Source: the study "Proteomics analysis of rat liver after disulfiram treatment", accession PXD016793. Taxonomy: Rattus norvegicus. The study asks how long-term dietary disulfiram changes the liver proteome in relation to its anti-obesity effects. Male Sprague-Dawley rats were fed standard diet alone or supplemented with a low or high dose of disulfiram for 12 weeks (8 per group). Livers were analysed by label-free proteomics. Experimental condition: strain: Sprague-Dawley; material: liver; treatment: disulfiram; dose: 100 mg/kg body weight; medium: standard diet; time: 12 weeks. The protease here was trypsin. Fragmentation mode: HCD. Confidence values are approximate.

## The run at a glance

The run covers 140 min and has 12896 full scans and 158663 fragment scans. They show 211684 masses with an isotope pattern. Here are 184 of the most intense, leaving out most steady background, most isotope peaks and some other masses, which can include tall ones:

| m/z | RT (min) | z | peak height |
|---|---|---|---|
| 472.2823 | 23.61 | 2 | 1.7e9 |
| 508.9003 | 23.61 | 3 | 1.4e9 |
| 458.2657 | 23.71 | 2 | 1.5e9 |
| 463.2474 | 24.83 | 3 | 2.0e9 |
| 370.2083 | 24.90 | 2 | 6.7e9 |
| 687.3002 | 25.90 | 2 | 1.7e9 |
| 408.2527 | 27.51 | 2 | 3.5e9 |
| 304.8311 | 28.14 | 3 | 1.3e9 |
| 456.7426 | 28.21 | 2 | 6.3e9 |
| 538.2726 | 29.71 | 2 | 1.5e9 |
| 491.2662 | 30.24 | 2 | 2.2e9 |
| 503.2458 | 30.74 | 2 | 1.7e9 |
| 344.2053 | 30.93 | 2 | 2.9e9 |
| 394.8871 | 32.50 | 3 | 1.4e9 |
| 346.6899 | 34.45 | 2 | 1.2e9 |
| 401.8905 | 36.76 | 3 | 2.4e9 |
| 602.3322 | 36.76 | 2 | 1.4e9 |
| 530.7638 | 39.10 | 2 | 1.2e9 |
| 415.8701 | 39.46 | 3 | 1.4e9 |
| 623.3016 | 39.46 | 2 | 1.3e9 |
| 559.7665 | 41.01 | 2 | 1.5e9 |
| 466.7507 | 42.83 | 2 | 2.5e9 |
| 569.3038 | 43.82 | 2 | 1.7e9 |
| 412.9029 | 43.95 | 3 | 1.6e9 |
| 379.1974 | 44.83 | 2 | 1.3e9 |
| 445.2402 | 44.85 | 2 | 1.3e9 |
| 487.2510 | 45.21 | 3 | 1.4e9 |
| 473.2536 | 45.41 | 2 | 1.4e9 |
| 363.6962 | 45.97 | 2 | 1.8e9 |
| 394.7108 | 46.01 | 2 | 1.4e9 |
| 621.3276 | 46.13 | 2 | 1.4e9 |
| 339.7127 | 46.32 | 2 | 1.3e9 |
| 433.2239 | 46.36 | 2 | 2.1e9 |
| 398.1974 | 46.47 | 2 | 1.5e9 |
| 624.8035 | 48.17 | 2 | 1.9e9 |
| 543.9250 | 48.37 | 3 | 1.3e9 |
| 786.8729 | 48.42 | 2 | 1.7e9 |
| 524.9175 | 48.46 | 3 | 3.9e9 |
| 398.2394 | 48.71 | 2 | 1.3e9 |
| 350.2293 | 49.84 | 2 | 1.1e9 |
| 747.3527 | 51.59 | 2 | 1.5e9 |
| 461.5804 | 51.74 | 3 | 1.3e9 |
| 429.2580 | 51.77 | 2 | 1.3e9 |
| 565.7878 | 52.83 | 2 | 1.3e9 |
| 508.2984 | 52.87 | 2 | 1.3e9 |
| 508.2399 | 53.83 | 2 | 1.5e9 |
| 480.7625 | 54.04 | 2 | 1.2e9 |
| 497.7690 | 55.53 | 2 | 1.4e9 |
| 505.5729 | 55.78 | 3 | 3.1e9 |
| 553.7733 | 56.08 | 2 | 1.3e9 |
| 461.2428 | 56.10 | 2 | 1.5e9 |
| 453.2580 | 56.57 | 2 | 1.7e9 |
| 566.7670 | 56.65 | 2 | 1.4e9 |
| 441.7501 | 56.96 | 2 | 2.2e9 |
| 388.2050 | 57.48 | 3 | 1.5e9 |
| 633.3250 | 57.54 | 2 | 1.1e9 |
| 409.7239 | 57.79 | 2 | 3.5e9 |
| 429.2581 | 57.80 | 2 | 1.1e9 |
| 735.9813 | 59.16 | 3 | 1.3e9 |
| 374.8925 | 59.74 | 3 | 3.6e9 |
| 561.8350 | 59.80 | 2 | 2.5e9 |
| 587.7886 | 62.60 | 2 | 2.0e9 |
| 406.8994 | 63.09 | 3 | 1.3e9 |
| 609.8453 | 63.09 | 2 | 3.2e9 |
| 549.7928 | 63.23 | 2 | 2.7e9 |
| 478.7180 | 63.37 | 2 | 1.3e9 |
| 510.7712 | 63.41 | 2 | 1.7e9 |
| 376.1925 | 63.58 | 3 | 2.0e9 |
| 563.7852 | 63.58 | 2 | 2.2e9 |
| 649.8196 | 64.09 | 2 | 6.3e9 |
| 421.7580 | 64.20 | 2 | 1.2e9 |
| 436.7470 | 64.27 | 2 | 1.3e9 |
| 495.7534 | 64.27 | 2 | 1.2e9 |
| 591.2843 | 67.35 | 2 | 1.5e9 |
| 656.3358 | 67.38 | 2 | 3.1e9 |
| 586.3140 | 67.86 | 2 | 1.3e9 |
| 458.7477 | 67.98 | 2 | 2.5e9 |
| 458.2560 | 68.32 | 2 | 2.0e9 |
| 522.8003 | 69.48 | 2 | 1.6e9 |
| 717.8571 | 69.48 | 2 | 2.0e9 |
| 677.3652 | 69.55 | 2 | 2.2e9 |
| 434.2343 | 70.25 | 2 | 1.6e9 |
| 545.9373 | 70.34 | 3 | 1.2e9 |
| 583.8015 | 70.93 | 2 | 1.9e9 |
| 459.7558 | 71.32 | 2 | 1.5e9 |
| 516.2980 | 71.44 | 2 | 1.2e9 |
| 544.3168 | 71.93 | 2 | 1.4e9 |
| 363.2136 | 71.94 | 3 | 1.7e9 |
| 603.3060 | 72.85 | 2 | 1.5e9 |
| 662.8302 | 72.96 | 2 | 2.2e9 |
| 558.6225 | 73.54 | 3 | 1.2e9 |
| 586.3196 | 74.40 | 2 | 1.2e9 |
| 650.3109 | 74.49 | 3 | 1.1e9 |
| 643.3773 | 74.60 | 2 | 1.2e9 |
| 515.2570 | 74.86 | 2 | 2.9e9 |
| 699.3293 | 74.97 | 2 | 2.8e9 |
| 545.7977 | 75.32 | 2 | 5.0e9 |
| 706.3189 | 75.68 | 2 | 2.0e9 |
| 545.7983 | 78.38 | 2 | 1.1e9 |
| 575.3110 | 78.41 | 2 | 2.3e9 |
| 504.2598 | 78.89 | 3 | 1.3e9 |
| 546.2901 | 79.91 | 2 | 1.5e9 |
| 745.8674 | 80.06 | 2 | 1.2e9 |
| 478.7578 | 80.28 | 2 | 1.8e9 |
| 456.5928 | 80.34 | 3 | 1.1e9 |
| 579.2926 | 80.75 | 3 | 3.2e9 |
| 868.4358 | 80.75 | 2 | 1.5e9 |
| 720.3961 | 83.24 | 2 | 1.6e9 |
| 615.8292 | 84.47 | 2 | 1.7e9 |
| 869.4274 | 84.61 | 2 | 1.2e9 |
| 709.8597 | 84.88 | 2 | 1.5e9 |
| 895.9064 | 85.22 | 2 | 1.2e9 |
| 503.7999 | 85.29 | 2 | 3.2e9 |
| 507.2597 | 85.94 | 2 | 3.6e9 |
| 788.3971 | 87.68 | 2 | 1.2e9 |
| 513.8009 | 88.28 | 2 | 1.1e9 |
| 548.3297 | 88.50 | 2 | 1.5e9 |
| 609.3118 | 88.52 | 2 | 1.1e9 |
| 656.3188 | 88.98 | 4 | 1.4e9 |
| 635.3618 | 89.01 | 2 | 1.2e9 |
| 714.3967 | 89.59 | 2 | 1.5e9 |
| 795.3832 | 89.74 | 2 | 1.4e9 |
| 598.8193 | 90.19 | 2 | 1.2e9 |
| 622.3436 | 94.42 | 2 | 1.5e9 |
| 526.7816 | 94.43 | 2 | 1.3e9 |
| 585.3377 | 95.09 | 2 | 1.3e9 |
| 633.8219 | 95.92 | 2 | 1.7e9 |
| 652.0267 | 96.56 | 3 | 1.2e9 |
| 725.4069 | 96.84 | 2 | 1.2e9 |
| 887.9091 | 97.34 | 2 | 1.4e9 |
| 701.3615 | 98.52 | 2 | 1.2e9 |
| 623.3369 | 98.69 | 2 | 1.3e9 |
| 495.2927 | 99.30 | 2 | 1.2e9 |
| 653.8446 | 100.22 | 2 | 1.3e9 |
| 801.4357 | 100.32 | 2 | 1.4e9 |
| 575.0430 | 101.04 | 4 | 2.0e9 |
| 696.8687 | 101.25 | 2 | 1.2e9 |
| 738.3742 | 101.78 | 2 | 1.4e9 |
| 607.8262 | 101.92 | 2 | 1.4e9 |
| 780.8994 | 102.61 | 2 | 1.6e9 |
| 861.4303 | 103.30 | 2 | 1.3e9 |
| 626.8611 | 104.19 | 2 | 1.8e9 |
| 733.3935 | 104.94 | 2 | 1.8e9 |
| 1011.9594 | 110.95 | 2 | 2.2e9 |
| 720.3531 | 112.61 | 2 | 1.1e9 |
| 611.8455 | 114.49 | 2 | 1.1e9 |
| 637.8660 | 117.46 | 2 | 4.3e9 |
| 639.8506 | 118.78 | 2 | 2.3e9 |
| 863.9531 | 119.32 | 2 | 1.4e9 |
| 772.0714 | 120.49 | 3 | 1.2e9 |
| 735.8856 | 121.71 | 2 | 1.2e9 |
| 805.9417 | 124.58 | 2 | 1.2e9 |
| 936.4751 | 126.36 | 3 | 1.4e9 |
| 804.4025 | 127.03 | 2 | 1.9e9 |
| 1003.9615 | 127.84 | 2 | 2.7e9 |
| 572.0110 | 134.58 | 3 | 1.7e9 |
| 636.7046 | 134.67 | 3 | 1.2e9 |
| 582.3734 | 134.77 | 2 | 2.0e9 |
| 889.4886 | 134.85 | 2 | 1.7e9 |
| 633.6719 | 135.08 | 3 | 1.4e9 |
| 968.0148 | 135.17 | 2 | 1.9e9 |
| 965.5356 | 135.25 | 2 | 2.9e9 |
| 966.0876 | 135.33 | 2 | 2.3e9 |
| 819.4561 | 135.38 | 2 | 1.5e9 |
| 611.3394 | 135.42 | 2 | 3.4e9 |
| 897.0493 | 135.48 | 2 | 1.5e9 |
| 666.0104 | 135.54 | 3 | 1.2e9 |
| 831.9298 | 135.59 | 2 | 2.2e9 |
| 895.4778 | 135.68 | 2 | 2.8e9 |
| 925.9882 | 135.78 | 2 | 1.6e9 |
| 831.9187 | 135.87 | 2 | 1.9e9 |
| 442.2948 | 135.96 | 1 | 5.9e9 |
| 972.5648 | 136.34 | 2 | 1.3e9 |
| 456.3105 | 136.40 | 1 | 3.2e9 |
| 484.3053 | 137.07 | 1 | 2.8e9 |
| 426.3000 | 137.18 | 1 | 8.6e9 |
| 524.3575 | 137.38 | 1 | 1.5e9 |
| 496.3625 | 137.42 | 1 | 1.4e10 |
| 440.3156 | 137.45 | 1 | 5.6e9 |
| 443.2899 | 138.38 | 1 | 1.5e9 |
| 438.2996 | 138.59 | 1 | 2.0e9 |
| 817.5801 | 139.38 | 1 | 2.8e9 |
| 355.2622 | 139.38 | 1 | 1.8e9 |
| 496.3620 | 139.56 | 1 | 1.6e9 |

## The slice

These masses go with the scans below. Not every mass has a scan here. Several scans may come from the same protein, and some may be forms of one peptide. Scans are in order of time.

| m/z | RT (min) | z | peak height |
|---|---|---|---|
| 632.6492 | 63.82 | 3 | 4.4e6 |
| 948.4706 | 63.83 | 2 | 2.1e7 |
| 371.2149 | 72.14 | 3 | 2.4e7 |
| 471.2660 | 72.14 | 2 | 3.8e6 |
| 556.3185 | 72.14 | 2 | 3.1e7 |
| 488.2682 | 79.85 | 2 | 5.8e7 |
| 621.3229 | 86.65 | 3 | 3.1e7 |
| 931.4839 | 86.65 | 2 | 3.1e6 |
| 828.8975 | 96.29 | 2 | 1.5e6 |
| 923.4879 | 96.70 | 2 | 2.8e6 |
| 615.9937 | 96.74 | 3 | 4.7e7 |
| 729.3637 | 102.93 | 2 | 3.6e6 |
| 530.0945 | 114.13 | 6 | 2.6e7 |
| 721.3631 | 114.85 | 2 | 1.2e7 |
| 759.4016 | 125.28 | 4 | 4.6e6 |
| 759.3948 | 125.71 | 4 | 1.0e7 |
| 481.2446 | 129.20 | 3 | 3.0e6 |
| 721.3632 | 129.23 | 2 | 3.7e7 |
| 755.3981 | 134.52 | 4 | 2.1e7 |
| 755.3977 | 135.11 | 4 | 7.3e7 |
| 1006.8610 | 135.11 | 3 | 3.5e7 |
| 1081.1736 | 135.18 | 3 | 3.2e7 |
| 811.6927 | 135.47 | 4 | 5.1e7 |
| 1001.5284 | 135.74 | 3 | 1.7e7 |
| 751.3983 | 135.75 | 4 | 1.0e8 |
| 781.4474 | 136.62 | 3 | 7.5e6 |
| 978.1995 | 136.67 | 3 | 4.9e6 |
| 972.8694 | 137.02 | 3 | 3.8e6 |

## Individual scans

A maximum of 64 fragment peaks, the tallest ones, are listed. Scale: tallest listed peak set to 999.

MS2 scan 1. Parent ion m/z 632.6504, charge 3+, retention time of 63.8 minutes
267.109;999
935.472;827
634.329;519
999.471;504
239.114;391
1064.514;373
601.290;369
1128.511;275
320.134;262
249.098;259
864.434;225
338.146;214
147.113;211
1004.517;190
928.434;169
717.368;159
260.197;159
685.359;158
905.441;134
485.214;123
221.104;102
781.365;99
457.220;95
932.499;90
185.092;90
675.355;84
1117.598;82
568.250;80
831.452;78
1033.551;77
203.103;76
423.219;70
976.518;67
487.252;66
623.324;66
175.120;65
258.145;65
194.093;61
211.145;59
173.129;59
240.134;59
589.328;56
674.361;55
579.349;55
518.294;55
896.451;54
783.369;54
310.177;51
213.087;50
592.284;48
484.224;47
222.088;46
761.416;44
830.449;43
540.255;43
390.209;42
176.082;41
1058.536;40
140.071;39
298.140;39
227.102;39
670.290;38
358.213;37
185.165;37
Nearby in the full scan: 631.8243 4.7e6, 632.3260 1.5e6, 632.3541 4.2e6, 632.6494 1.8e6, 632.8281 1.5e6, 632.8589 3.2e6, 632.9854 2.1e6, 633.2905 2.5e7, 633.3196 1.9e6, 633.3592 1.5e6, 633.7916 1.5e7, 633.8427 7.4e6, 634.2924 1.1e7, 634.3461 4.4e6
Assignments:
mz,ion
147.113,y1+
518.294,y6+
589.328,y7+
761.416,y9+
240.134,b3+
Best match: AAPTEPAEAPEATAAGGVASK (0.90)
Protein: Triokinase/FMN cyclase (Tkfc, Q4KLZ6)

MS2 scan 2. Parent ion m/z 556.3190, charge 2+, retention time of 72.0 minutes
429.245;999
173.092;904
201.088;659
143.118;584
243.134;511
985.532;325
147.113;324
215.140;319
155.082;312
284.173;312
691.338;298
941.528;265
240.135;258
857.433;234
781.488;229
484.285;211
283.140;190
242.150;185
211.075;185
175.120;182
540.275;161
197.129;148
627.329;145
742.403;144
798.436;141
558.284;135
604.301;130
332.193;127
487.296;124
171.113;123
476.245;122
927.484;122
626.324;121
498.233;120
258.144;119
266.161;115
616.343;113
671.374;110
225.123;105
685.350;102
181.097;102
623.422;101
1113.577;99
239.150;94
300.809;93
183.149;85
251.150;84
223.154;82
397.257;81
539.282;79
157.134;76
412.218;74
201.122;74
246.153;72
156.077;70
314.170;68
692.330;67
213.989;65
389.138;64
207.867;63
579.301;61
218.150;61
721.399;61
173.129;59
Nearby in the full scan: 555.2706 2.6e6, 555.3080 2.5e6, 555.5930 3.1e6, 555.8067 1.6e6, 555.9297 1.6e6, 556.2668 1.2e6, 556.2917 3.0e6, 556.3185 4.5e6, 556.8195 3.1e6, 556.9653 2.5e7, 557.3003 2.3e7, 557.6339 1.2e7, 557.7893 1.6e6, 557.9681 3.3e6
Assignments:
mz,ion
147.113,y1+
284.173,y2+
397.257,y3+
623.422,y5+
781.488,y7+
941.528,y8+
171.113,b2+
266.161,y2-H2O+
143.118,a2+
Best match: GLC[+57.0215]GTILIHK (0.99)
Protein: Triokinase/FMN cyclase (Tkfc, Q4KLZ6)
Looks chimeric with: AELEIQKDALEPGQK/3 at m/z 556.97, with b2+ 201.088, b3+ 314.170, y3+ 332.193, y4+ 429.245, y5+ 558.284, y6+ 671.374, y8+ 857.433, b8+ 927.484, y9+ 985.532

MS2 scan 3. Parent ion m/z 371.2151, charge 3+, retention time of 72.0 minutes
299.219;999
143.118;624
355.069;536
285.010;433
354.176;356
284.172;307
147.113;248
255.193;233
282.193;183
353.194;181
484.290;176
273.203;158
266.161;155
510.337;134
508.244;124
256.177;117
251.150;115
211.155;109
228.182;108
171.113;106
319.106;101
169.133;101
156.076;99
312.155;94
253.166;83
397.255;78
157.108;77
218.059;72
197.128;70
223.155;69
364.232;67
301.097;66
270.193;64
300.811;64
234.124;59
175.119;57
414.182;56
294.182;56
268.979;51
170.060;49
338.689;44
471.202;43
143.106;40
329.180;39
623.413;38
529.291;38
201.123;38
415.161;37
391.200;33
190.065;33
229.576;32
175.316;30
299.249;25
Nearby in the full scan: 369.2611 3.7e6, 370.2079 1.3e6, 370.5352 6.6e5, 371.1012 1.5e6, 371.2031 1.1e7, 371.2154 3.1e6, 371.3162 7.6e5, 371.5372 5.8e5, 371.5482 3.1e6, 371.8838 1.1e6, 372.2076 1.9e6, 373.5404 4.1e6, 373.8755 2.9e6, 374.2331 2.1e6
Same neutral mass as scan 2, at another charge and at about the same time. Shared peaks include that scan's b2+, y1+, y2+, y3+ and y5+.
Assignments:
mz,ion
147.113,y1+
284.172,y2+
397.255,y3+
510.337,y4+
623.413,y5+
171.113,b2+
266.161,y2-H2O+
471.202,b5-H2O+
143.118,a2+
301.097,C[+57.0215]GT-H2O internal
319.106,C[+57.0215]GT internal
364.232,LIH internal
Best match: GLC[+57.0215]GTILIHK (0.99)
Protein: Triokinase/FMN cyclase (Tkfc, Q4KLZ6)

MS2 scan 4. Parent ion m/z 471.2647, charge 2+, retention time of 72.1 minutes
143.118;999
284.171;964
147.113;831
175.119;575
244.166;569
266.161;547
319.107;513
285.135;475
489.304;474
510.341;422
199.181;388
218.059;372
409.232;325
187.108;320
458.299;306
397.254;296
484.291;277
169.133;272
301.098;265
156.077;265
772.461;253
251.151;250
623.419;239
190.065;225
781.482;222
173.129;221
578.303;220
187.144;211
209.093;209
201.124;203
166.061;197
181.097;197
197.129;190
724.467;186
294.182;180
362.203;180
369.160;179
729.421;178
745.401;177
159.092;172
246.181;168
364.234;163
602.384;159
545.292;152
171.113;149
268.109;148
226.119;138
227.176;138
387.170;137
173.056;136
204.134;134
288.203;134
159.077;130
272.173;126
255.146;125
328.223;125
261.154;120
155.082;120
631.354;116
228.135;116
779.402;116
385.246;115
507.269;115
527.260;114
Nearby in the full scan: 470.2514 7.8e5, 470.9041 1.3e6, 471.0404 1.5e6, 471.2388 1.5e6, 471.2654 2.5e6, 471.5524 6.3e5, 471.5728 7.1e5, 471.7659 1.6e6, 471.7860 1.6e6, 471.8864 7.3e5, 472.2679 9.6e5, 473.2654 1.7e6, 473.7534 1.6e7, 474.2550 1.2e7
Against scan 2, this peptide measures about 170.11 Da lighter. The two peak together, so the shorter may have broken off the longer in the ion source. Recurring here: that scan's y1+, y2+, y3+, y5+ and y7+.
Assignments:
mz,ion
147.113,y1+
284.171,y2+
397.254,y3+
510.341,y4+
623.419,y5+
724.467,y6+
781.482,y7+
218.059,b2+
319.107,b3+
266.161,y2-H2O+
301.098,b3-H2O+
527.260,b5-H2O+
190.065,a2+
328.223,TIL internal
364.234,LIH internal
385.246,GTIL internal
Best match: C[+57.0215]GTILIHK (0.99)
Protein: Triokinase/FMN cyclase (Tkfc, Q4KLZ6)

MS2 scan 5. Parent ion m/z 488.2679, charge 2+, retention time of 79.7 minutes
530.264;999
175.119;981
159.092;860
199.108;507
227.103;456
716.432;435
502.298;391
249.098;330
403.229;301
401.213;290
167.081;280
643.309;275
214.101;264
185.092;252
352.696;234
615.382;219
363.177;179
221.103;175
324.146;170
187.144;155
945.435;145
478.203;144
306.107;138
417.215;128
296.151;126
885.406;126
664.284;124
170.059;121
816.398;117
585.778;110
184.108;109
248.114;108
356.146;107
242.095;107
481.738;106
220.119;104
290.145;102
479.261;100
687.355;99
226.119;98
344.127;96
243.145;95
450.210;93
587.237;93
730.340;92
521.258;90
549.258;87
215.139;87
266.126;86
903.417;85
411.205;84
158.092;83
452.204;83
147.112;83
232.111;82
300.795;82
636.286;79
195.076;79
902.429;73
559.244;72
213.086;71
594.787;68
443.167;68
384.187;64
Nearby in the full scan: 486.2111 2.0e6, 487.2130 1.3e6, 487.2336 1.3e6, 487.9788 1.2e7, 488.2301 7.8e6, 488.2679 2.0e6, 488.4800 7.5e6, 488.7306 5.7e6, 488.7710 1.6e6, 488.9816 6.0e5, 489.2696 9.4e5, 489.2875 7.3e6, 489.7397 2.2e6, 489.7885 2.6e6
Assignments:
mz,ion
175.119,y1+
290.145,y2+
403.229,y3+
502.298,y4+
615.382,y5+
716.432,y6+
158.092,y1-NH3+
242.095,b2-H2O+
344.127,b3-NH3+
232.111,a2+
479.261,parent-H2O++
Best match: QMTLVLDR (0.99)
Protein: Triokinase/FMN cyclase (Tkfc, Q4KLZ6)

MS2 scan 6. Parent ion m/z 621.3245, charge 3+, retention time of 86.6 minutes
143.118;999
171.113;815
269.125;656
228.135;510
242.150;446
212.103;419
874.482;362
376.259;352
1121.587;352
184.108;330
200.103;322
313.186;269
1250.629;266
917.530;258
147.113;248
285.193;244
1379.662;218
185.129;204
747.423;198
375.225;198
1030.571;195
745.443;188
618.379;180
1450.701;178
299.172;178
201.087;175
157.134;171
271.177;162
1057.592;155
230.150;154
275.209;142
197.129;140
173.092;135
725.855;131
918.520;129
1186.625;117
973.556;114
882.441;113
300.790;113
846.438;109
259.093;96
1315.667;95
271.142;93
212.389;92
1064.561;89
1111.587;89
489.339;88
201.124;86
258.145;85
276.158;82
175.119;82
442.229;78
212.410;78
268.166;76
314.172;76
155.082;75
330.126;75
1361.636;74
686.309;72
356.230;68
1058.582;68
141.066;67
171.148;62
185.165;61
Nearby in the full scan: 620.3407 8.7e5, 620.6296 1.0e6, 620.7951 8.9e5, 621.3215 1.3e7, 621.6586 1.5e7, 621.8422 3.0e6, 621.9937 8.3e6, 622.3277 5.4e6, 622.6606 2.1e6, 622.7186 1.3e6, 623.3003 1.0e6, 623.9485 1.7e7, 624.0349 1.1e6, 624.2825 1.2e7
Assignments:
mz,ion
147.113,y1+
275.209,y2+
376.259,y3+
489.339,y4+
618.379,y5+
747.423,y6+
917.530,y8+
1064.561,y9+
1121.587,y10+
1250.629,y11+
1379.662,y12+
1450.701,y13+
725.855,y13++
846.438,y16++
171.113,b2+
228.135,b3+
299.172,b4+
1057.592,y10-CH4SO+
1186.625,y11-CH4SO+
1315.667,y12-CH4SO+
143.118,a2+
271.177,a4+
157.134,AL-CO internal
173.092,AE-CO internal
185.129,AL internal
200.103,AGA internal
201.087,AE internal
230.150,TK internal
242.150,GAL internal
259.093,EE internal
313.186,AGAL internal
314.172,LAE internal
Best match: VAGALAEEGM[+15.9949]GLEEITKK (0.99)
Protein: Triokinase/FMN cyclase (Tkfc, Q4KLZ6)

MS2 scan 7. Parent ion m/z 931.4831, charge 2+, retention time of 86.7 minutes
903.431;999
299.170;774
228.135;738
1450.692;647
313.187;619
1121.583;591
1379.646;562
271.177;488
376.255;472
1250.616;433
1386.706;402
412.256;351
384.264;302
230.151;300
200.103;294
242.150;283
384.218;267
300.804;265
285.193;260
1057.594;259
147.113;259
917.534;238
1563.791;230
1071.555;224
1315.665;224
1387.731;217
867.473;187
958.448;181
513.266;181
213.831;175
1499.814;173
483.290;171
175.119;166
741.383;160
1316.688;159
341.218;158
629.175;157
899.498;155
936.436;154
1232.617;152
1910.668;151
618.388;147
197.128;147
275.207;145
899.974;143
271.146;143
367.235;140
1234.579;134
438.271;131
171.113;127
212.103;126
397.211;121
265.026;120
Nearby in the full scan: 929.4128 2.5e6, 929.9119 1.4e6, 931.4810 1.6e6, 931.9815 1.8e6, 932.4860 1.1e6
The same neutral mass as scan 6, in a different charge state and at about the same time. Recurring here: that scan's y2+, y3+, y5+, y8+, y10+, y11+, y12+ and y13+.
Assignments:
mz,ion
147.113,y1+
275.207,y2+
376.255,y3+
618.388,y5+
917.534,y8+
1121.583,y10+
1250.616,y11+
1379.646,y12+
1450.692,y13+
1563.791,y14+
171.113,b2+
228.135,b3+
299.170,b4+
412.256,b5+
483.290,b6+
741.383,b8+
1057.594,y10-CH4SO+
1232.617,y11-H2O+
1315.665,y12-CH4SO+
1386.706,y13-CH4SO+
271.177,a4+
200.103,AGA internal
230.151,TK internal
242.150,GAL internal
313.187,AGAL internal
Best match: VAGALAEEGM[+15.9949]GLEEITKK (0.99)
Protein: Triokinase/FMN cyclase (Tkfc, Q4KLZ6)

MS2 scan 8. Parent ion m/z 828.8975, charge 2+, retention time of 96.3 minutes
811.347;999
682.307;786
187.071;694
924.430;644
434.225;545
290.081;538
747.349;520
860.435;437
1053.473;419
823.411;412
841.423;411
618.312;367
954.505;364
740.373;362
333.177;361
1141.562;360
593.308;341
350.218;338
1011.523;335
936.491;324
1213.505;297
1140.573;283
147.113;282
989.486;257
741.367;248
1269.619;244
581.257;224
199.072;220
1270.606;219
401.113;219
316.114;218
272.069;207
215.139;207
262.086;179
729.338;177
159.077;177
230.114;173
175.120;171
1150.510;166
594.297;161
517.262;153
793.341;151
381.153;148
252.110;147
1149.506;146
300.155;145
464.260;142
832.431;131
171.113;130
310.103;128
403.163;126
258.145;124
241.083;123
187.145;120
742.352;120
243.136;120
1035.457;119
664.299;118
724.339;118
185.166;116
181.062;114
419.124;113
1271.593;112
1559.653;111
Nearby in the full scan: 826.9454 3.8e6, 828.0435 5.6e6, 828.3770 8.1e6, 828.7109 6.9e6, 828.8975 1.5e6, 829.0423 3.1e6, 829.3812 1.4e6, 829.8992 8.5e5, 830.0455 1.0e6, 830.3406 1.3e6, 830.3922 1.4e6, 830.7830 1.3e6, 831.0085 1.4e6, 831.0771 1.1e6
Assignments: none
Best match: unknown
Some peaks fit a peptide that may have been co-isolated: VIHNEFTLGEEC[+57.0215]ELETM[+15.9949]TGEK/3 at m/z 828.04, with y1+ 147.113, y3+ 333.177, b3+ 350.218, y4+ 434.225, b4+ 464.260, y5+ 581.257, b5+ 593.308, y6+ 682.307, b6+ 740.373, y7+ 811.347, b7+ 841.423, y8+ 924.430, b8+ 954.505, b9+ 1011.523, y9+ 1053.473, b10+ 1140.573, y10+ 1213.505, b11+ 1269.619

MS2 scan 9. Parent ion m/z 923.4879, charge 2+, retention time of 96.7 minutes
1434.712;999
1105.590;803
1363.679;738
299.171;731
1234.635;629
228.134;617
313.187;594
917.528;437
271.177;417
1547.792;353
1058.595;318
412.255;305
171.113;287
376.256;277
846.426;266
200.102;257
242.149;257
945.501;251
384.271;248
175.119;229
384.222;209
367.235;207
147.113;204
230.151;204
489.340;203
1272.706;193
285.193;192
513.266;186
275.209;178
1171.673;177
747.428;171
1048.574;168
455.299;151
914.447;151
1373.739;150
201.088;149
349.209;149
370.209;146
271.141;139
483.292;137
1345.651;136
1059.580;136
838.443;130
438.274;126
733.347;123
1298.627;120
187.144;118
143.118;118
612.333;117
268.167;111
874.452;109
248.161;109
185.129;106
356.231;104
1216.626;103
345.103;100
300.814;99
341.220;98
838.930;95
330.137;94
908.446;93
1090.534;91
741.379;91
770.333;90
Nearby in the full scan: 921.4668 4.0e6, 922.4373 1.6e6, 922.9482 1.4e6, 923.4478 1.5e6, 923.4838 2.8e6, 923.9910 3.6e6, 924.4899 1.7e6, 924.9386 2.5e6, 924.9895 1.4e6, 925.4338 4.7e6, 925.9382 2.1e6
Relative to scan 7, this peptide measures about 15.99 Da lighter. Shared peaks include that scan's b4+, b5+, b6+, b8+, y1+, y2+, y3+ and y8+. Shifted by that mass: that scan's y10+ to 1105.590, y11+ to 1234.635, y12+ to 1363.679, y13+ to 1434.712, y14+ to 1547.792.
Assignments:
mz,ion
147.113,y1+
275.209,y2+
376.256,y3+
489.340,y4+
747.428,y6+
917.528,y8+
1048.574,y9+
1105.590,y10+
1234.635,y11+
1363.679,y12+
1434.712,y13+
1547.792,y14+
838.443,y16++
171.113,b2+
228.134,b3+
299.171,b4+
412.255,b5+
483.292,b6+
612.333,b7+
741.379,b8+
1216.626,y11-H2O+
1345.651,y12-H2O+
143.118,a2+
271.177,a4+
455.299,a6+
185.129,AL internal
200.102,AGA internal
201.088,AE internal
230.151,TK internal
242.149,GAL internal
313.187,AGAL internal
Best match: VAGALAEEGMGLEEITKK (0.99)
Protein: Triokinase/FMN cyclase (Tkfc, Q4KLZ6)

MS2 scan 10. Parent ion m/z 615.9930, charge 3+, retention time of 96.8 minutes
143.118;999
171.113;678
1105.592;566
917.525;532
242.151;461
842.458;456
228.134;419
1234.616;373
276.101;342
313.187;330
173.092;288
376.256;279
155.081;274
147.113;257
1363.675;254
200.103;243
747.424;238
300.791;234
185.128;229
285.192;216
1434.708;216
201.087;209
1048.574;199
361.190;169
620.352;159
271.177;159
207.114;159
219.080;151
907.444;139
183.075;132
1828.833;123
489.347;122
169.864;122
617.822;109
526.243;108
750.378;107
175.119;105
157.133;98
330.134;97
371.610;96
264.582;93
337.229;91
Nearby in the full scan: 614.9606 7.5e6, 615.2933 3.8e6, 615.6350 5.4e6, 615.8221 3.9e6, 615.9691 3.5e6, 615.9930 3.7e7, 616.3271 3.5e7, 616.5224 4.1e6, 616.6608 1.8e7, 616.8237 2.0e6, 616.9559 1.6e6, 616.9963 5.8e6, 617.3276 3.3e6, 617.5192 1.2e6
The same neutral mass as scan 9, at another charge and at about the same time. The peaks in common include scan 9's y4+, y6+, y8+, y9+, y10+, y11+, y12+ and y13+.
Assignments:
mz,ion
147.113,y1+
376.256,y3+
489.347,y4+
747.424,y6+
917.525,y8+
1048.574,y9+
1105.592,y10+
1234.616,y11+
617.822,y11++
1363.675,y12+
1434.708,y13+
171.113,b2+
228.134,b3+
143.118,a2+
157.133,AL-CO internal
173.092,AE-CO internal
183.075,AE-H2O internal
185.128,AL internal
200.103,AGA internal
201.087,AE internal
242.151,GAL internal
313.187,AGAL internal
Best match: VAGALAEEGMGLEEITKK (0.99)
Protein: Triokinase/FMN cyclase (Tkfc, Q4KLZ6)

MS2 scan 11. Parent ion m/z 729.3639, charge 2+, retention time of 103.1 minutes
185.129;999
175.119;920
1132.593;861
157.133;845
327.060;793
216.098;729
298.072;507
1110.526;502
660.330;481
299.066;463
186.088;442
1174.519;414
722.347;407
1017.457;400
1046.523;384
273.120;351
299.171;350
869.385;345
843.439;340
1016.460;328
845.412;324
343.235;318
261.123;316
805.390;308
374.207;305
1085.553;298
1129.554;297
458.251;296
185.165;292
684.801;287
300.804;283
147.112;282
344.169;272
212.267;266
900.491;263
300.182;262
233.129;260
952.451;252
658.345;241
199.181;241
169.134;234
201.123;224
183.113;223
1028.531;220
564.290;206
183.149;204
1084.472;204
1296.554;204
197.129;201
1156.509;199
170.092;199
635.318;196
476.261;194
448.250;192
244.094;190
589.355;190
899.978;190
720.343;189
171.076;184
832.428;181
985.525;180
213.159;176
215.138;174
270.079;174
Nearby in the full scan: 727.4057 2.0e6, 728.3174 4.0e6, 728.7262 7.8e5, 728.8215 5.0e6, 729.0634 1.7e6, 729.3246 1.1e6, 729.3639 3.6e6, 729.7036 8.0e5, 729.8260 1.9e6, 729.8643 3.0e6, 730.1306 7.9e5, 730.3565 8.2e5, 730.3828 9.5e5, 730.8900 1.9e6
Assignments:
mz,ion
175.119,y1+
564.290,y4+
635.318,y5+
722.347,y6+
869.385,y7+
1016.460,y8+
1174.519,y10+
185.129,b2+
952.451,y8-CH4SO+
1110.526,y10-CH4SO+
1156.509,y10-H2O+
805.390,b8-H2O+
157.133,a2+
720.343,parent-H2O++
1017.457,y8+ isotope
Best match: ALVGTFM[+15.9949]SALEM[+15.9949]R (0.99)
Protein: Triokinase/FMN cyclase (Tkfc, Q4KLZ6)

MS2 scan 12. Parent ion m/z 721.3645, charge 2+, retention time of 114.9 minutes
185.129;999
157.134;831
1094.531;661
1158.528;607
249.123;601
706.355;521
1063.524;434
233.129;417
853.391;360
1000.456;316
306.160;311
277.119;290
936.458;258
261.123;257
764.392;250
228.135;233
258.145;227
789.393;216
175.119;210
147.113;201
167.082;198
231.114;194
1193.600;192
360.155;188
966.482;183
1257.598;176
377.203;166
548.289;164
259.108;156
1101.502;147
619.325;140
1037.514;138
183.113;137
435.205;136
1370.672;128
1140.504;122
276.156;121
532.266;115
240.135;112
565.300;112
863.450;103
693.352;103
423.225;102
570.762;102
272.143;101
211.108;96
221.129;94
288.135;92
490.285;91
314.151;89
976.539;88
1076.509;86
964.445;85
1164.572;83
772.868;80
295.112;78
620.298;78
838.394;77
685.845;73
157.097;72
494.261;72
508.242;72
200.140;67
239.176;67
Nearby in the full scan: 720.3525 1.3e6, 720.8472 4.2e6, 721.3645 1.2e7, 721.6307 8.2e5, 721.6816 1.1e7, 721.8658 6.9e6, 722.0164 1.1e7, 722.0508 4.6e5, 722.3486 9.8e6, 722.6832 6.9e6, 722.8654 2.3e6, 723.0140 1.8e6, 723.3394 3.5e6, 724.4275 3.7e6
Compared with scan 11, the neutral mass is about 16.00 Da lighter. The peaks in common include that scan's b2+ and y1+. Shifted by that mass: scan 11's y4+ to 548.289, y5+ to 619.325, y6+ to 706.355, y7+ to 853.391, y8+ to 1000.456.
Assignments:
mz,ion
175.119,y1+
306.160,y2+
435.205,y3+
548.289,y4+
619.325,y5+
706.355,y6+
853.391,y7+
1000.456,y8+
1101.502,y9+
1158.528,y10+
1257.598,y11+
1370.672,y12+
685.845,y12++
185.129,b2+
789.393,y7-CH4SO+
936.458,y8-CH4SO+
1037.514,y9-CH4SO+
1094.531,y10-CH4SO+
570.762,y10-H2O++
1193.600,y11-CH4SO+
620.298,y11-H2O++
157.134,a2+
157.097,VG internal
221.129,TF-CO internal
231.114,TF-H2O internal
240.135,VGT-H2O internal
249.123,TF internal
258.145,VGT internal
295.112,FM[+15.9949] internal
Best match: ALVGTFM[+15.9949]SALEMR (0.99)
Protein: Triokinase/FMN cyclase (Tkfc, Q4KLZ6)

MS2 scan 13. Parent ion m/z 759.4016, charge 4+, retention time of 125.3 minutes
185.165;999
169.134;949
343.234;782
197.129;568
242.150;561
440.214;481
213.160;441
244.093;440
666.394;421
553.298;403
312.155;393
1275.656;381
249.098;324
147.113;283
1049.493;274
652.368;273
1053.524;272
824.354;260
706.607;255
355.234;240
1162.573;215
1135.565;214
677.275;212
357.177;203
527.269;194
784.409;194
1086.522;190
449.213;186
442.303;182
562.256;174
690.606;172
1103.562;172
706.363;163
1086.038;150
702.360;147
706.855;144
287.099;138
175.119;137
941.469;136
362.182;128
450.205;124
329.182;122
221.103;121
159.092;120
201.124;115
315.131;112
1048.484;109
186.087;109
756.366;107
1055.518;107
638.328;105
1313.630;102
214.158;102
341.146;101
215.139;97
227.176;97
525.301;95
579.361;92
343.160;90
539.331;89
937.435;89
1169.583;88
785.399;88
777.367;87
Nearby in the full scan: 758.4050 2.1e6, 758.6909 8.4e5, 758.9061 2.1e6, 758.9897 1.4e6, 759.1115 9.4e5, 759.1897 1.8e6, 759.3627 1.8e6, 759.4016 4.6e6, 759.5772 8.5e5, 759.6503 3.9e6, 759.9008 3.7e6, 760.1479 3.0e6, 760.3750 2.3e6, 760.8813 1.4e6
Assignments:
mz,ion
147.113,y1+
343.234,y3+
442.303,y4+
579.361,y5+
666.394,y6+
1086.038,y19++
1135.565,y20++
941.469,y25+++
213.160,b2+
652.368,b6+
1103.562,y20-CH4SO++
185.165,a2+
312.155,PVD internal
343.160,VDQ internal
357.177,DQI internal
440.214,PVDQ internal
553.298,PVDQI internal
Best match: LVPVDQIVTLM[+15.9949]LDHM[+15.9949]TDTSNISHVPVK (0.90)
Protein: Triokinase/FMN cyclase (Tkfc, Q4KLZ6)

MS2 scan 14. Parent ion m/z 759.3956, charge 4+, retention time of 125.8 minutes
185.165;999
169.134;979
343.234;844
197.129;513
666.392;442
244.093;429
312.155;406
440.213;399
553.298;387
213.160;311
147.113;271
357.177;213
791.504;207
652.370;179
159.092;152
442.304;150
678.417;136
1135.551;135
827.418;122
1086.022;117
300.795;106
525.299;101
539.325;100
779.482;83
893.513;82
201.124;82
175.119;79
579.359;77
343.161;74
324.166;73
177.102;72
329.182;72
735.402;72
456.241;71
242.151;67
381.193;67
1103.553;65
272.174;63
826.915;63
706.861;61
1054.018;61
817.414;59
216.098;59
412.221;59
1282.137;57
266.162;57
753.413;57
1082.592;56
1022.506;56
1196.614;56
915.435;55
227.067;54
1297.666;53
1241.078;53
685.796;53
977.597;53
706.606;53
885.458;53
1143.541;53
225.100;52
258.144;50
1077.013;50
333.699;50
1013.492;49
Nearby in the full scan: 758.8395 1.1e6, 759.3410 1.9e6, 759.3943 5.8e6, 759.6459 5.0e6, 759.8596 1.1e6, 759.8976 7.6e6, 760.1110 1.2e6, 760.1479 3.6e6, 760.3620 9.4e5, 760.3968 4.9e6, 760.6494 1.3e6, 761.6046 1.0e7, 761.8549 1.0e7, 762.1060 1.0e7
The same precursor as scan 13. The peaks in common include scan 13's b6+, y1+, y3+, y4+, y5+, y6+, y19++ and y20++.
Assignments:
mz,ion
147.113,y1+
343.234,y3+
442.304,y4+
579.359,y5+
666.392,y6+
333.699,y6++
779.482,y7+
893.513,y8+
1196.614,y11+
1297.666,y12+
1086.022,y19++
1135.551,y20++
213.160,b2+
652.370,b6+
1054.018,y19-CH4SO++
1077.013,y19-H2O++
1103.553,y20-CH4SO++
185.165,a2+
312.155,PVD internal
324.166,SHV internal
343.161,VDQ internal
357.177,DQI internal
440.213,PVDQ internal
456.241,VDQI internal
553.298,PVDQI internal
Best match: LVPVDQIVTLM[+15.9949]LDHM[+15.9949]TDTSNISHVPVK (0.99)
Protein: Triokinase/FMN cyclase (Tkfc, Q4KLZ6)

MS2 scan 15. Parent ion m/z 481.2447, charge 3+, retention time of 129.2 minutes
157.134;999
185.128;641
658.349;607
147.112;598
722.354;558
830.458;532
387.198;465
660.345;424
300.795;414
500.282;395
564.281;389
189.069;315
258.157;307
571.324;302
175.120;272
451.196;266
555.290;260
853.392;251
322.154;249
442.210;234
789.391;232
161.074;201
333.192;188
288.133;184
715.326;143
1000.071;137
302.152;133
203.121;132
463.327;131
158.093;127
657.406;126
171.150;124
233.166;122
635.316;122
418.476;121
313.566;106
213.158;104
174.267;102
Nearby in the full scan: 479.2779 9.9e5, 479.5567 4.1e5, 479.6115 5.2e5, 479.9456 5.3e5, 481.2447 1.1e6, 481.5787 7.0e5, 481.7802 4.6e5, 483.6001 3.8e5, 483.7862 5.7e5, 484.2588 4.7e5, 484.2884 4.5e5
Same neutral mass as scan 12, in a different charge state, but 14 min later. A modification may sit on another residue here, which would move the fragments between the two sites. Shared peaks include scan 12's b2+, y1+ and y7+.
Assignments:
mz,ion
175.120,y1+
322.154,y2+
451.196,y3+
564.281,y4+
635.316,y5+
722.354,y6+
853.392,y7+
185.128,b2+
158.093,y1-NH3+
258.157,y2-CH4SO+
387.198,y3-CH4SO+
500.282,y4-CH4SO+
658.349,y6-CH4SO+
571.324,b6-H2O+
789.391,b8-H2O+
157.134,a2+
213.158,LV internal
Best match: ALVGTFMSALEM[+15.9949]R (0.99)
Protein: Triokinase/FMN cyclase (Tkfc, Q4KLZ6)

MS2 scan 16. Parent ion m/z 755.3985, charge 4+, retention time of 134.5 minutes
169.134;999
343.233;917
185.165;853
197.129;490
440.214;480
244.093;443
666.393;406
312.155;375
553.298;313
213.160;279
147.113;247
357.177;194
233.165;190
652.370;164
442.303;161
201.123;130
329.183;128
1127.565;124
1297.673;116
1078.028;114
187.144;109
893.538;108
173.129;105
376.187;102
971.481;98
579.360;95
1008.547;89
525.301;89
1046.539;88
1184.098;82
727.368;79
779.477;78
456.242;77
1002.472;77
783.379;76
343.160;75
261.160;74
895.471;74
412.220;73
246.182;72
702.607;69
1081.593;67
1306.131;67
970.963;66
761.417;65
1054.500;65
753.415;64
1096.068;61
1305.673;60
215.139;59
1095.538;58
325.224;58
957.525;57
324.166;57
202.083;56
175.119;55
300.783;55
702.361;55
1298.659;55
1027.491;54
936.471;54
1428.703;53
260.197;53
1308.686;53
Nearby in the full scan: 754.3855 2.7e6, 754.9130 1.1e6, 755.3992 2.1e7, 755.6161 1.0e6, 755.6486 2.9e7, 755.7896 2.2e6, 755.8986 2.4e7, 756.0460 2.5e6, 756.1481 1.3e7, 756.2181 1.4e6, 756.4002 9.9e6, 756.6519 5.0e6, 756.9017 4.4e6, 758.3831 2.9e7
Against scan 14, this peptide measures about 15.99 Da lighter. Recurring here: scan 14's b6+, y1+, y3+, y4+, y5+, y6+, y7+ and y12+. Moved by the same mass, divided by the ion's charge: that scan's y19++ to 1078.028, y20++ to 1127.565.
Assignments:
mz,ion
147.113,y1+
246.182,y2+
343.233,y3+
442.303,y4+
579.360,y5+
666.393,y6+
779.477,y7+
1081.593,y10+
1297.673,y12+
1428.703,y13+
970.963,y17++
1078.028,y19++
1127.565,y20++
1184.098,y21++
702.361,y25++++
213.160,b2+
652.370,b6+
325.224,y3-H2O+
185.165,a2+
169.134,VP-CO internal
173.129,VT-CO internal
187.144,TL-CO internal
197.129,VP internal
201.123,VT internal
202.083,SN internal
215.139,TL internal
244.093,DQ internal
312.155,PVD internal
324.166,SHV internal
343.160,VDQ internal
357.177,DQI internal
440.214,PVDQ internal
456.242,VDQI internal
553.298,PVDQI internal
702.607,y25++++ isotope
Best match: LVPVDQIVTLM[+15.9949]LDHMTDTSNISHVPVK (0.80) or LVPVDQIVTLMLDHM[+15.9949]TDTSNISHVPVK (0.20)
Positional isomers that this scan does not fully resolve.
Protein: Triokinase/FMN cyclase (Tkfc, Q4KLZ6)

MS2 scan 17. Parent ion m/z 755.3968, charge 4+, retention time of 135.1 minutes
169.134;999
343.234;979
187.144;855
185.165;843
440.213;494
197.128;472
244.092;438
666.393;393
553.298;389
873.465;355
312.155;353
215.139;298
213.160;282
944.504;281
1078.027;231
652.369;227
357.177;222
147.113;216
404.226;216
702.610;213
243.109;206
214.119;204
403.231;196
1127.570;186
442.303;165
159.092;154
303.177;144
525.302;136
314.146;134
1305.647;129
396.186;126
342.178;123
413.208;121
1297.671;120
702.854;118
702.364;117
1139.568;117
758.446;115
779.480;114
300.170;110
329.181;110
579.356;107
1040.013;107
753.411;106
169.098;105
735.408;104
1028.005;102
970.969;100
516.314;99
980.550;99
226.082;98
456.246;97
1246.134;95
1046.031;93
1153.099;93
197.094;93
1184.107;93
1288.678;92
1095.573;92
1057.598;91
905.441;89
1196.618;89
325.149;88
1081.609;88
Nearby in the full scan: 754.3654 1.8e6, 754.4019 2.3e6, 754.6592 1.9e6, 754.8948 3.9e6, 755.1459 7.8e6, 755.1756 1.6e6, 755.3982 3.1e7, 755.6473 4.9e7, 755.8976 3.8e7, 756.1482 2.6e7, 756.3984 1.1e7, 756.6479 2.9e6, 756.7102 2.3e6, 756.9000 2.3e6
Compared with scan 14, this peptide measures about 16.00 Da lighter. Recurring here: scan 14's y1+, y3+, y4+, y5+, y6+, y7+, y11+ and y12+. Moved by the same mass, divided by the ion's charge: scan 14's y19++ to 1078.027, y20++ to 1127.570.
Assignments:
mz,ion
147.113,y1+
343.234,y3+
442.303,y4+
579.356,y5+
666.393,y6+
779.480,y7+
980.550,y9+
1081.609,y10+
1196.618,y11+
1297.671,y12+
905.441,y16++
970.969,y17++
1078.027,y19++
1127.570,y20++
1184.107,y21++
1305.647,y23++
213.160,b2+
652.369,b6+
1046.031,y19-CH4SO++
185.165,a2+
312.155,PVD internal
357.177,DQI internal
440.213,PVDQ internal
456.246,VDQI internal
553.298,PVDQI internal
Best match: LVPVDQIVTLMLDHM[+15.9949]TDTSNISHVPVK (0.85) or LVPVDQIVTLM[+15.9949]LDHMTDTSNISHVPVK (0.10)
Positional isomers that this scan does not fully resolve.
Protein: Triokinase/FMN cyclase (Tkfc, Q4KLZ6)

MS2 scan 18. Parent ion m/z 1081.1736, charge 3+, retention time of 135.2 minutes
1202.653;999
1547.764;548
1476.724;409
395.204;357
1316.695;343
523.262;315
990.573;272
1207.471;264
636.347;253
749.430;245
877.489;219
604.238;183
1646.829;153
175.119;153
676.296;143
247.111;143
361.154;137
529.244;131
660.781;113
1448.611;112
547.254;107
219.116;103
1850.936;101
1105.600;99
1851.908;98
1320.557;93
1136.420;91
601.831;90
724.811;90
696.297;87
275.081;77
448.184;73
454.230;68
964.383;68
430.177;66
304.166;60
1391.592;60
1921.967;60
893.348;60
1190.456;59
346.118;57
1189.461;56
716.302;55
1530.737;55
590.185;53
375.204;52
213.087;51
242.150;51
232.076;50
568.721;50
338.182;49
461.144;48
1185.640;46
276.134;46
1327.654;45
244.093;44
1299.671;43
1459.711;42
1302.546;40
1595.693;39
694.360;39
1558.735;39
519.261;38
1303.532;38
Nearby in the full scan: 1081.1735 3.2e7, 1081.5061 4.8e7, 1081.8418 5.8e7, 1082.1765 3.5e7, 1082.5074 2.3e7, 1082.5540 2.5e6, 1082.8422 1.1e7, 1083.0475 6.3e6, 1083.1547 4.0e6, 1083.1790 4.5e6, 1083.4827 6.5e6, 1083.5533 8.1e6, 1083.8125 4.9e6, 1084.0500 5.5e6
Assignments:
mz,ion
175.119,y1+
338.182,y2+
395.204,y3+
523.262,y4+
636.347,y5+
749.430,y6+
877.489,y7+
990.573,y8+
1105.600,y9+
1202.653,y10+
601.831,y10++
1316.695,y11+
1476.724,y12+
1547.764,y13+
1646.829,y14+
1850.936,y16+
1921.967,y17+
247.111,b2+
361.154,b3+
448.184,b4+
547.254,b5+
676.296,b6+
893.348,b8+
964.383,b9+
1207.471,b12+
1320.557,b13+
1391.592,b14+
1448.611,b15+
1595.693,b16+
1299.671,y11-NH3+
1459.711,y12-NH3+
1530.737,y13-NH3+
430.177,b4-H2O+
529.244,b5-H2O+
1189.461,b12-H2O+
1190.456,b12-NH3+
1302.546,b13-H2O+
1303.532,b13-NH3+
219.116,a2+
519.261,a5+
213.087,PD internal
232.076,C[+57.0215]A internal
242.150,LQ internal
244.093,AGD internal
275.081,C[+57.0215]N internal
276.134,AGF internal
304.166,GFV internal
346.118,AC[+57.0215]N internal
375.204,AGFV internal
454.230,PDLQ internal
Best match: M[+15.9949]VNSVEGC[+57.0215]AGDALAGFVAC[+57.0215]NPDLQLLQGYR (0.99)
Protein: Triokinase/FMN cyclase (Tkfc, Q4KLZ6)

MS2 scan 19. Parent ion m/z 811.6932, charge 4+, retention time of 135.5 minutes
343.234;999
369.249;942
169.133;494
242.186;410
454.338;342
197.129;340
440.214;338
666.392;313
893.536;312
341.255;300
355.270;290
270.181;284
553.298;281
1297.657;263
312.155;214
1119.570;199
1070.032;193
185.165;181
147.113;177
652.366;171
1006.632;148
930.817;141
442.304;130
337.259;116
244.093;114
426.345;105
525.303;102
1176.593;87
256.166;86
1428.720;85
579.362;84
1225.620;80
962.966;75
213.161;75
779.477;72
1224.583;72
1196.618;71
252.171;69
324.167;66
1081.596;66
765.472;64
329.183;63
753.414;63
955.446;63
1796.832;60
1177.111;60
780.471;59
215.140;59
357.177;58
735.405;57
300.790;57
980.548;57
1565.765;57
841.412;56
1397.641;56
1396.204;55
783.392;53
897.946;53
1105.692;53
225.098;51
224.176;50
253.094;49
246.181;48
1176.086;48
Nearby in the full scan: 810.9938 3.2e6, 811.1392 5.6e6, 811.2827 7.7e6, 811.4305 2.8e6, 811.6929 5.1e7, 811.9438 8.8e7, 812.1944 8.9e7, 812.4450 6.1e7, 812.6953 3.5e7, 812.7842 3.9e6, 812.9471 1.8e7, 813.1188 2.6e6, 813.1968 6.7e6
Compared with scan 13, this peptide measures about 209.17 Da heavier. Recurring here: that scan's y1+, y3+, y4+, y5+ and y6+.
Assignments:
mz,ion
147.113,y1+
246.181,y2+
343.234,y3+
442.304,y4+
579.362,y5+
666.392,y6+
779.477,y7+
980.548,y9+
1081.596,y10+
1196.618,y11+
1297.657,y12+
1428.720,y13+
1565.765,y14+
783.392,y14++
962.966,y17++
1070.032,y19++
1119.570,y20++
930.817,y25+++
242.186,b2+
355.270,b3+
454.338,b4+
893.536,b8+
1006.632,b9+
1105.692,b10+
224.176,b2-H2O+
337.259,b3-H2O+
169.133,b3-H2O++
426.345,a4+
185.165,LV-CO internal
197.129,VP internal
213.161,LV internal
215.140,TL internal
225.098,SH internal
244.093,DQ internal
253.094,DH internal
312.155,PVD internal
324.167,SHV internal
341.255,KLV internal
357.177,DQI internal
440.214,PVDQ internal
553.298,PVDQI internal
652.366,PVDQIV internal
Best match: IKLVPVDQIVTLMLDHMTDTSNISHVPVK (0.99)
Protein: Triokinase/FMN cyclase (Tkfc, Q4KLZ6)

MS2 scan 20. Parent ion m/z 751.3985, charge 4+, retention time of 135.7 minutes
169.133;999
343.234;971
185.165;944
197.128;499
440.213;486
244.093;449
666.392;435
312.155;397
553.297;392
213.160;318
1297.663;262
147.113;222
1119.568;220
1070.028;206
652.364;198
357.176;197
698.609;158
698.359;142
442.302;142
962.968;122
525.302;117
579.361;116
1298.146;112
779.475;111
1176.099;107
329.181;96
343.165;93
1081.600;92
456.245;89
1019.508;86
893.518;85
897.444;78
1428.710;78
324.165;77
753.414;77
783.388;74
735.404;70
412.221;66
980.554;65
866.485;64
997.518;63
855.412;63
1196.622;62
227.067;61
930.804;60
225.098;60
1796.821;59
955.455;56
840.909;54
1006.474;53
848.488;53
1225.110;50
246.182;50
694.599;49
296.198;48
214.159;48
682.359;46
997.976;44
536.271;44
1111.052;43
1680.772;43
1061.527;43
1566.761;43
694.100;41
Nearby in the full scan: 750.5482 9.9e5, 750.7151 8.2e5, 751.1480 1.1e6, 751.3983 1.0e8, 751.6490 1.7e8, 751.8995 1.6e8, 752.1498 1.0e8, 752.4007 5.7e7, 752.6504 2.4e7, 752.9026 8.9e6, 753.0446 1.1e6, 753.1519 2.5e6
Relative to scan 17, the neutral mass is about 15.99 Da lighter. Shared peaks include that scan's y4+, y5+, y6+, y7+, y9+, y10+, y11+ and y12+. Moved by the same mass, divided by the ion's charge: that scan's y16++ to 897.444, y17++ to 962.968, y19++ to 1070.028, y20++ to 1119.568, y21++ to 1176.099.
Assignments:
mz,ion
147.113,y1+
246.182,y2+
343.234,y3+
442.302,y4+
579.361,y5+
666.392,y6+
779.475,y7+
893.518,y8+
980.554,y9+
1081.600,y10+
1196.622,y11+
1297.663,y12+
1428.710,y13+
783.388,y14++
840.909,y15++
897.444,y16++
962.968,y17++
1019.508,y18++
1070.028,y19++
1119.568,y20++
1176.099,y21++
930.804,y25+++
698.359,y25++++
213.160,b2+
652.364,b6+
1061.527,y19-NH3++
1111.052,y20-NH3++
185.165,a2+
169.133,VP-CO internal
197.128,VP internal
225.098,SH internal
244.093,DQ internal
296.198,VPV internal
312.155,PVD internal
324.165,SHV internal
357.176,DQI internal
440.213,PVDQ internal
456.245,VDQI internal
553.297,PVDQI internal
698.609,y25++++ isotope
Best match: LVPVDQIVTLMLDHMTDTSNISHVPVK (0.99)
Protein: Triokinase/FMN cyclase (Tkfc, Q4KLZ6)

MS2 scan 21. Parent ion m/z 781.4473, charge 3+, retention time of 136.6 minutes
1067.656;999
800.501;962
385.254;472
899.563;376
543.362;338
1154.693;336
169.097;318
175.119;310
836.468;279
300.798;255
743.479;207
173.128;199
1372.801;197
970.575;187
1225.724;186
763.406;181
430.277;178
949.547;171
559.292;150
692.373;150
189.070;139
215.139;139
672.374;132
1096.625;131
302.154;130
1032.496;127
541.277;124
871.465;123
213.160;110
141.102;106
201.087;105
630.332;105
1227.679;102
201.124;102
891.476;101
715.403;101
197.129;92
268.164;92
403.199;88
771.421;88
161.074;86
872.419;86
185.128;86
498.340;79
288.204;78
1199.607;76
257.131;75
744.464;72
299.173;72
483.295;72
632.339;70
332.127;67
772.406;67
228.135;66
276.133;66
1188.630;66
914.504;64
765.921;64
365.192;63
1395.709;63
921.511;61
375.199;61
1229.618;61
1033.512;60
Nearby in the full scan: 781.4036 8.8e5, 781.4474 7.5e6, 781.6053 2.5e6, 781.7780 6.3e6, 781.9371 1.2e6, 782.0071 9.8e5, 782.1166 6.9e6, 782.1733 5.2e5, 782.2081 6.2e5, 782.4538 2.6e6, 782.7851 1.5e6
Assignments:
mz,ion
175.119,y1+
288.204,y2+
430.277,y4+
543.362,y5+
743.479,y7+
800.501,y8+
899.563,y9+
1067.656,y11+
1154.693,y12+
1225.724,y13+
1372.801,y14+
970.575,y21++
189.070,b2+
302.154,b3+
403.199,b4+
559.292,b6+
672.374,b7+
871.465,b10+
1188.630,b13+
541.277,b6-H2O+
161.074,a2+
141.102,PA-CO internal
169.097,PA internal
173.128,SI-CO internal
185.128,IA internal
197.129,LT-H2O internal
201.124,SI internal
213.160,VI internal
215.139,LT internal
228.135,GAV internal
268.164,PAV internal
299.173,AGAV internal
Best match: GMLTGVIAGAVFASPAVGSILAAIR (0.99)
Protein: Triokinase/FMN cyclase (Tkfc, Q4KLZ6)

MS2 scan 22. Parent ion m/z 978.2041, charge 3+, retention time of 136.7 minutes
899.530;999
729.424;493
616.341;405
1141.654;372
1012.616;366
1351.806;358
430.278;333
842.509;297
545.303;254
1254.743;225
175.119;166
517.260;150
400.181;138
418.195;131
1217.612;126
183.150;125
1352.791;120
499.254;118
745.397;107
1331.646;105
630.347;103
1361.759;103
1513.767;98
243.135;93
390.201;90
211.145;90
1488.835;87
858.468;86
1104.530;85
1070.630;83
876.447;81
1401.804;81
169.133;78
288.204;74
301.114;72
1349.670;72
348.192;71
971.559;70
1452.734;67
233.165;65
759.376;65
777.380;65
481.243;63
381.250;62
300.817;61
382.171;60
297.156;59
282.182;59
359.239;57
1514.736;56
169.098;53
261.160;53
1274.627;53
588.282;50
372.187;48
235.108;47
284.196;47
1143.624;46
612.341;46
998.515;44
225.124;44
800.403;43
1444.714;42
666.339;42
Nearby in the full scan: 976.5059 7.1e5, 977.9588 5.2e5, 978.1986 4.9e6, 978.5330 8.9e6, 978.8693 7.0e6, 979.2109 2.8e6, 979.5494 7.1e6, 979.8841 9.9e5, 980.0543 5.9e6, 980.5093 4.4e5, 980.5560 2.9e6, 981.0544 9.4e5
Assignments:
mz,ion
175.119,y1+
288.204,y2+
359.239,y3+
430.278,y4+
545.303,y5+
616.341,y6+
729.424,y7+
842.509,y8+
899.530,y9+
1012.616,y10+
1141.654,y11+
1254.743,y12+
1401.804,y13+
1488.835,y14+
418.195,b5+
517.260,b6+
630.347,b7+
777.380,b8+
876.447,b9+
1104.530,b11+
1217.612,b12+
1274.627,b13+
1331.646,b14+
1143.624,y22-NH3++
301.114,b4-H2O+
400.181,b5-H2O+
499.254,b6-H2O+
612.341,b7-H2O+
759.376,b8-H2O+
1513.767,b16-H2O+
1514.736,b16-NH3+
225.124,LE-H2O internal
233.165,FL-CO internal
235.108,SF internal
243.135,LE internal
261.160,FL internal
284.196,LGI internal
348.192,LSF internal
390.201,FLE internal
Best match: SGSSVVLM[+15.9949]VNNLGGLSFLELGIIADAAIR (0.99)
Protein: Triokinase/FMN cyclase (Tkfc, Q4KLZ6)

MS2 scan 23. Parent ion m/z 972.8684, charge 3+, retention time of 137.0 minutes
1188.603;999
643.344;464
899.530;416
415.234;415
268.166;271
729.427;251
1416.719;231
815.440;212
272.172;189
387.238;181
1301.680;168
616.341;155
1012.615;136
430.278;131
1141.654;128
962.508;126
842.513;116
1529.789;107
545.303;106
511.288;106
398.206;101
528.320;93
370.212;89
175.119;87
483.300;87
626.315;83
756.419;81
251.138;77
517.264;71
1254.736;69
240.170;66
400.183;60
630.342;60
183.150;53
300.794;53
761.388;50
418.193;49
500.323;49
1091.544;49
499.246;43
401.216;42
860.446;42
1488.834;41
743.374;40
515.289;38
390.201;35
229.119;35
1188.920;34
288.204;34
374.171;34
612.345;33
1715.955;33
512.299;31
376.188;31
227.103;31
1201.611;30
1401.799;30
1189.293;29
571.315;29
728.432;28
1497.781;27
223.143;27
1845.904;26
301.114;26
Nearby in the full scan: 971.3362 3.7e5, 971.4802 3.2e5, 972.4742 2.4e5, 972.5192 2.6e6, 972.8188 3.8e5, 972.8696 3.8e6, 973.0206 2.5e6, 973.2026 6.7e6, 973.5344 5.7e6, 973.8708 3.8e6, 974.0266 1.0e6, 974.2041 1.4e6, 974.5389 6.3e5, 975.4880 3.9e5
Against scan 22, this peptide measures about 16.01 Da lighter. Shared peaks include scan 22's y7+, y8+, y9+, y10+, y11+, y12+, y13+ and y14+. Shifted by that mass: that scan's b8+ to 761.388, b9+ to 860.446, b12+ to 1201.611.
Assignments:
mz,ion
175.119,y1+
288.204,y2+
430.278,y4+
545.303,y5+
616.341,y6+
729.427,y7+
842.513,y8+
899.530,y9+
1012.615,y10+
1141.654,y11+
1254.736,y12+
1401.799,y13+
1488.834,y14+
1715.955,y17+
418.193,b5+
517.264,b6+
630.342,b7+
761.388,b8+
860.446,b9+
1201.611,b12+
301.114,b4-H2O+
400.183,b5-H2O+
499.246,b6-H2O+
612.345,b7-H2O+
743.374,b8-H2O+
1497.781,b16-H2O+
390.201,a5+
Best match: SGSSVVLMVNNLGGLSFLELGIIADAAIR (0.99)
Protein: Triokinase/FMN cyclase (Tkfc, Q4KLZ6)

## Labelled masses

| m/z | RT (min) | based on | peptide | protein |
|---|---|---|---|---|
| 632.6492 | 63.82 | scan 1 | AAPTEPAEAPEATAAGGVASK | Tkfc |
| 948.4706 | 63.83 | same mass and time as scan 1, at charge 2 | AAPTEPAEAPEATAAGGVASK | Tkfc |
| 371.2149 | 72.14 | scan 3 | GLC[+57.0215]GTILIHK | Tkfc |
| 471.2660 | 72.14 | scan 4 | C[+57.0215]GTILIHK | Tkfc |
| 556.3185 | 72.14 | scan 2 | GLC[+57.0215]GTILIHK | Tkfc |
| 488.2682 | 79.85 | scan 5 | QMTLVLDR | Tkfc |
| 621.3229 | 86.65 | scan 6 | VAGALAEEGM[+15.9949]GLEEITKK | Tkfc |
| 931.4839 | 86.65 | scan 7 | VAGALAEEGM[+15.9949]GLEEITKK | Tkfc |
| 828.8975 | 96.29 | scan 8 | not assigned | - |
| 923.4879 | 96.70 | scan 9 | VAGALAEEGMGLEEITKK | Tkfc |
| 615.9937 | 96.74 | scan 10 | VAGALAEEGMGLEEITKK | Tkfc |
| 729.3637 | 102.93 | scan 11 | ALVGTFM[+15.9949]SALEM[+15.9949]R | Tkfc |
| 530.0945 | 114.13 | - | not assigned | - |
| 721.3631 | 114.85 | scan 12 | ALVGTFM[+15.9949]SALEMR | Tkfc |
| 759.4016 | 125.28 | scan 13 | LVPVDQIVTLM[+15.9949]LDHM[+15.9949]TDTSNISHVPVK | Tkfc |
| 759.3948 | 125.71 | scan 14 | LVPVDQIVTLM[+15.9949]LDHM[+15.9949]TDTSNISHVPVK | Tkfc |
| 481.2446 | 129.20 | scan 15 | ALVGTFMSALEM[+15.9949]R | Tkfc |
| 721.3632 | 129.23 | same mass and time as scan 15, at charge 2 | ALVGTFMSALEM[+15.9949]R | Tkfc |
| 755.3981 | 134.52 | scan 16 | LVPVDQIVTLM[+15.9949]LDHMTDTSNISHVPVK (site uncertain) | Tkfc |
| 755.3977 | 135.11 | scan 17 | LVPVDQIVTLMLDHM[+15.9949]TDTSNISHVPVK (site uncertain) | Tkfc |
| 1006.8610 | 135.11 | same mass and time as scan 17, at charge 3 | LVPVDQIVTLMLDHM[+15.9949]TDTSNISHVPVK (site uncertain) | Tkfc |
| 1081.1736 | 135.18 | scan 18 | M[+15.9949]VNSVEGC[+57.0215]AGDALAGFVAC[+57.0215]NPDLQLLQGYR | Tkfc |
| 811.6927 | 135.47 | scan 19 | IKLVPVDQIVTLMLDHMTDTSNISHVPVK | Tkfc |
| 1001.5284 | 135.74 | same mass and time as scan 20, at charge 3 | LVPVDQIVTLMLDHMTDTSNISHVPVK | Tkfc |
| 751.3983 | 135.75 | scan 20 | LVPVDQIVTLMLDHMTDTSNISHVPVK | Tkfc |
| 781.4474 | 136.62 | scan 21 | GMLTGVIAGAVFASPAVGSILAAIR | Tkfc |
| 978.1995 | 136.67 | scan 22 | SGSSVVLM[+15.9949]VNNLGGLSFLELGIIADAAIR | Tkfc |
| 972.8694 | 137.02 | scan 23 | SGSSVVLMVNNLGGLSFLELGIIADAAIR | Tkfc |

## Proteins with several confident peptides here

- Scans 1, 2, 3, 4, 5, 6, 7, 9, 10, 11, 12, 13, 14, 15, 16, 17, 18, 19, 20, 21, 22 and 23: 11 peptides of Triokinase/FMN cyclase (Tkfc, Q4KLZ6). These scans cover residues 6-35, 70-94, 153-180, 229-286, 298-310 and 352-380 of its 578 residues.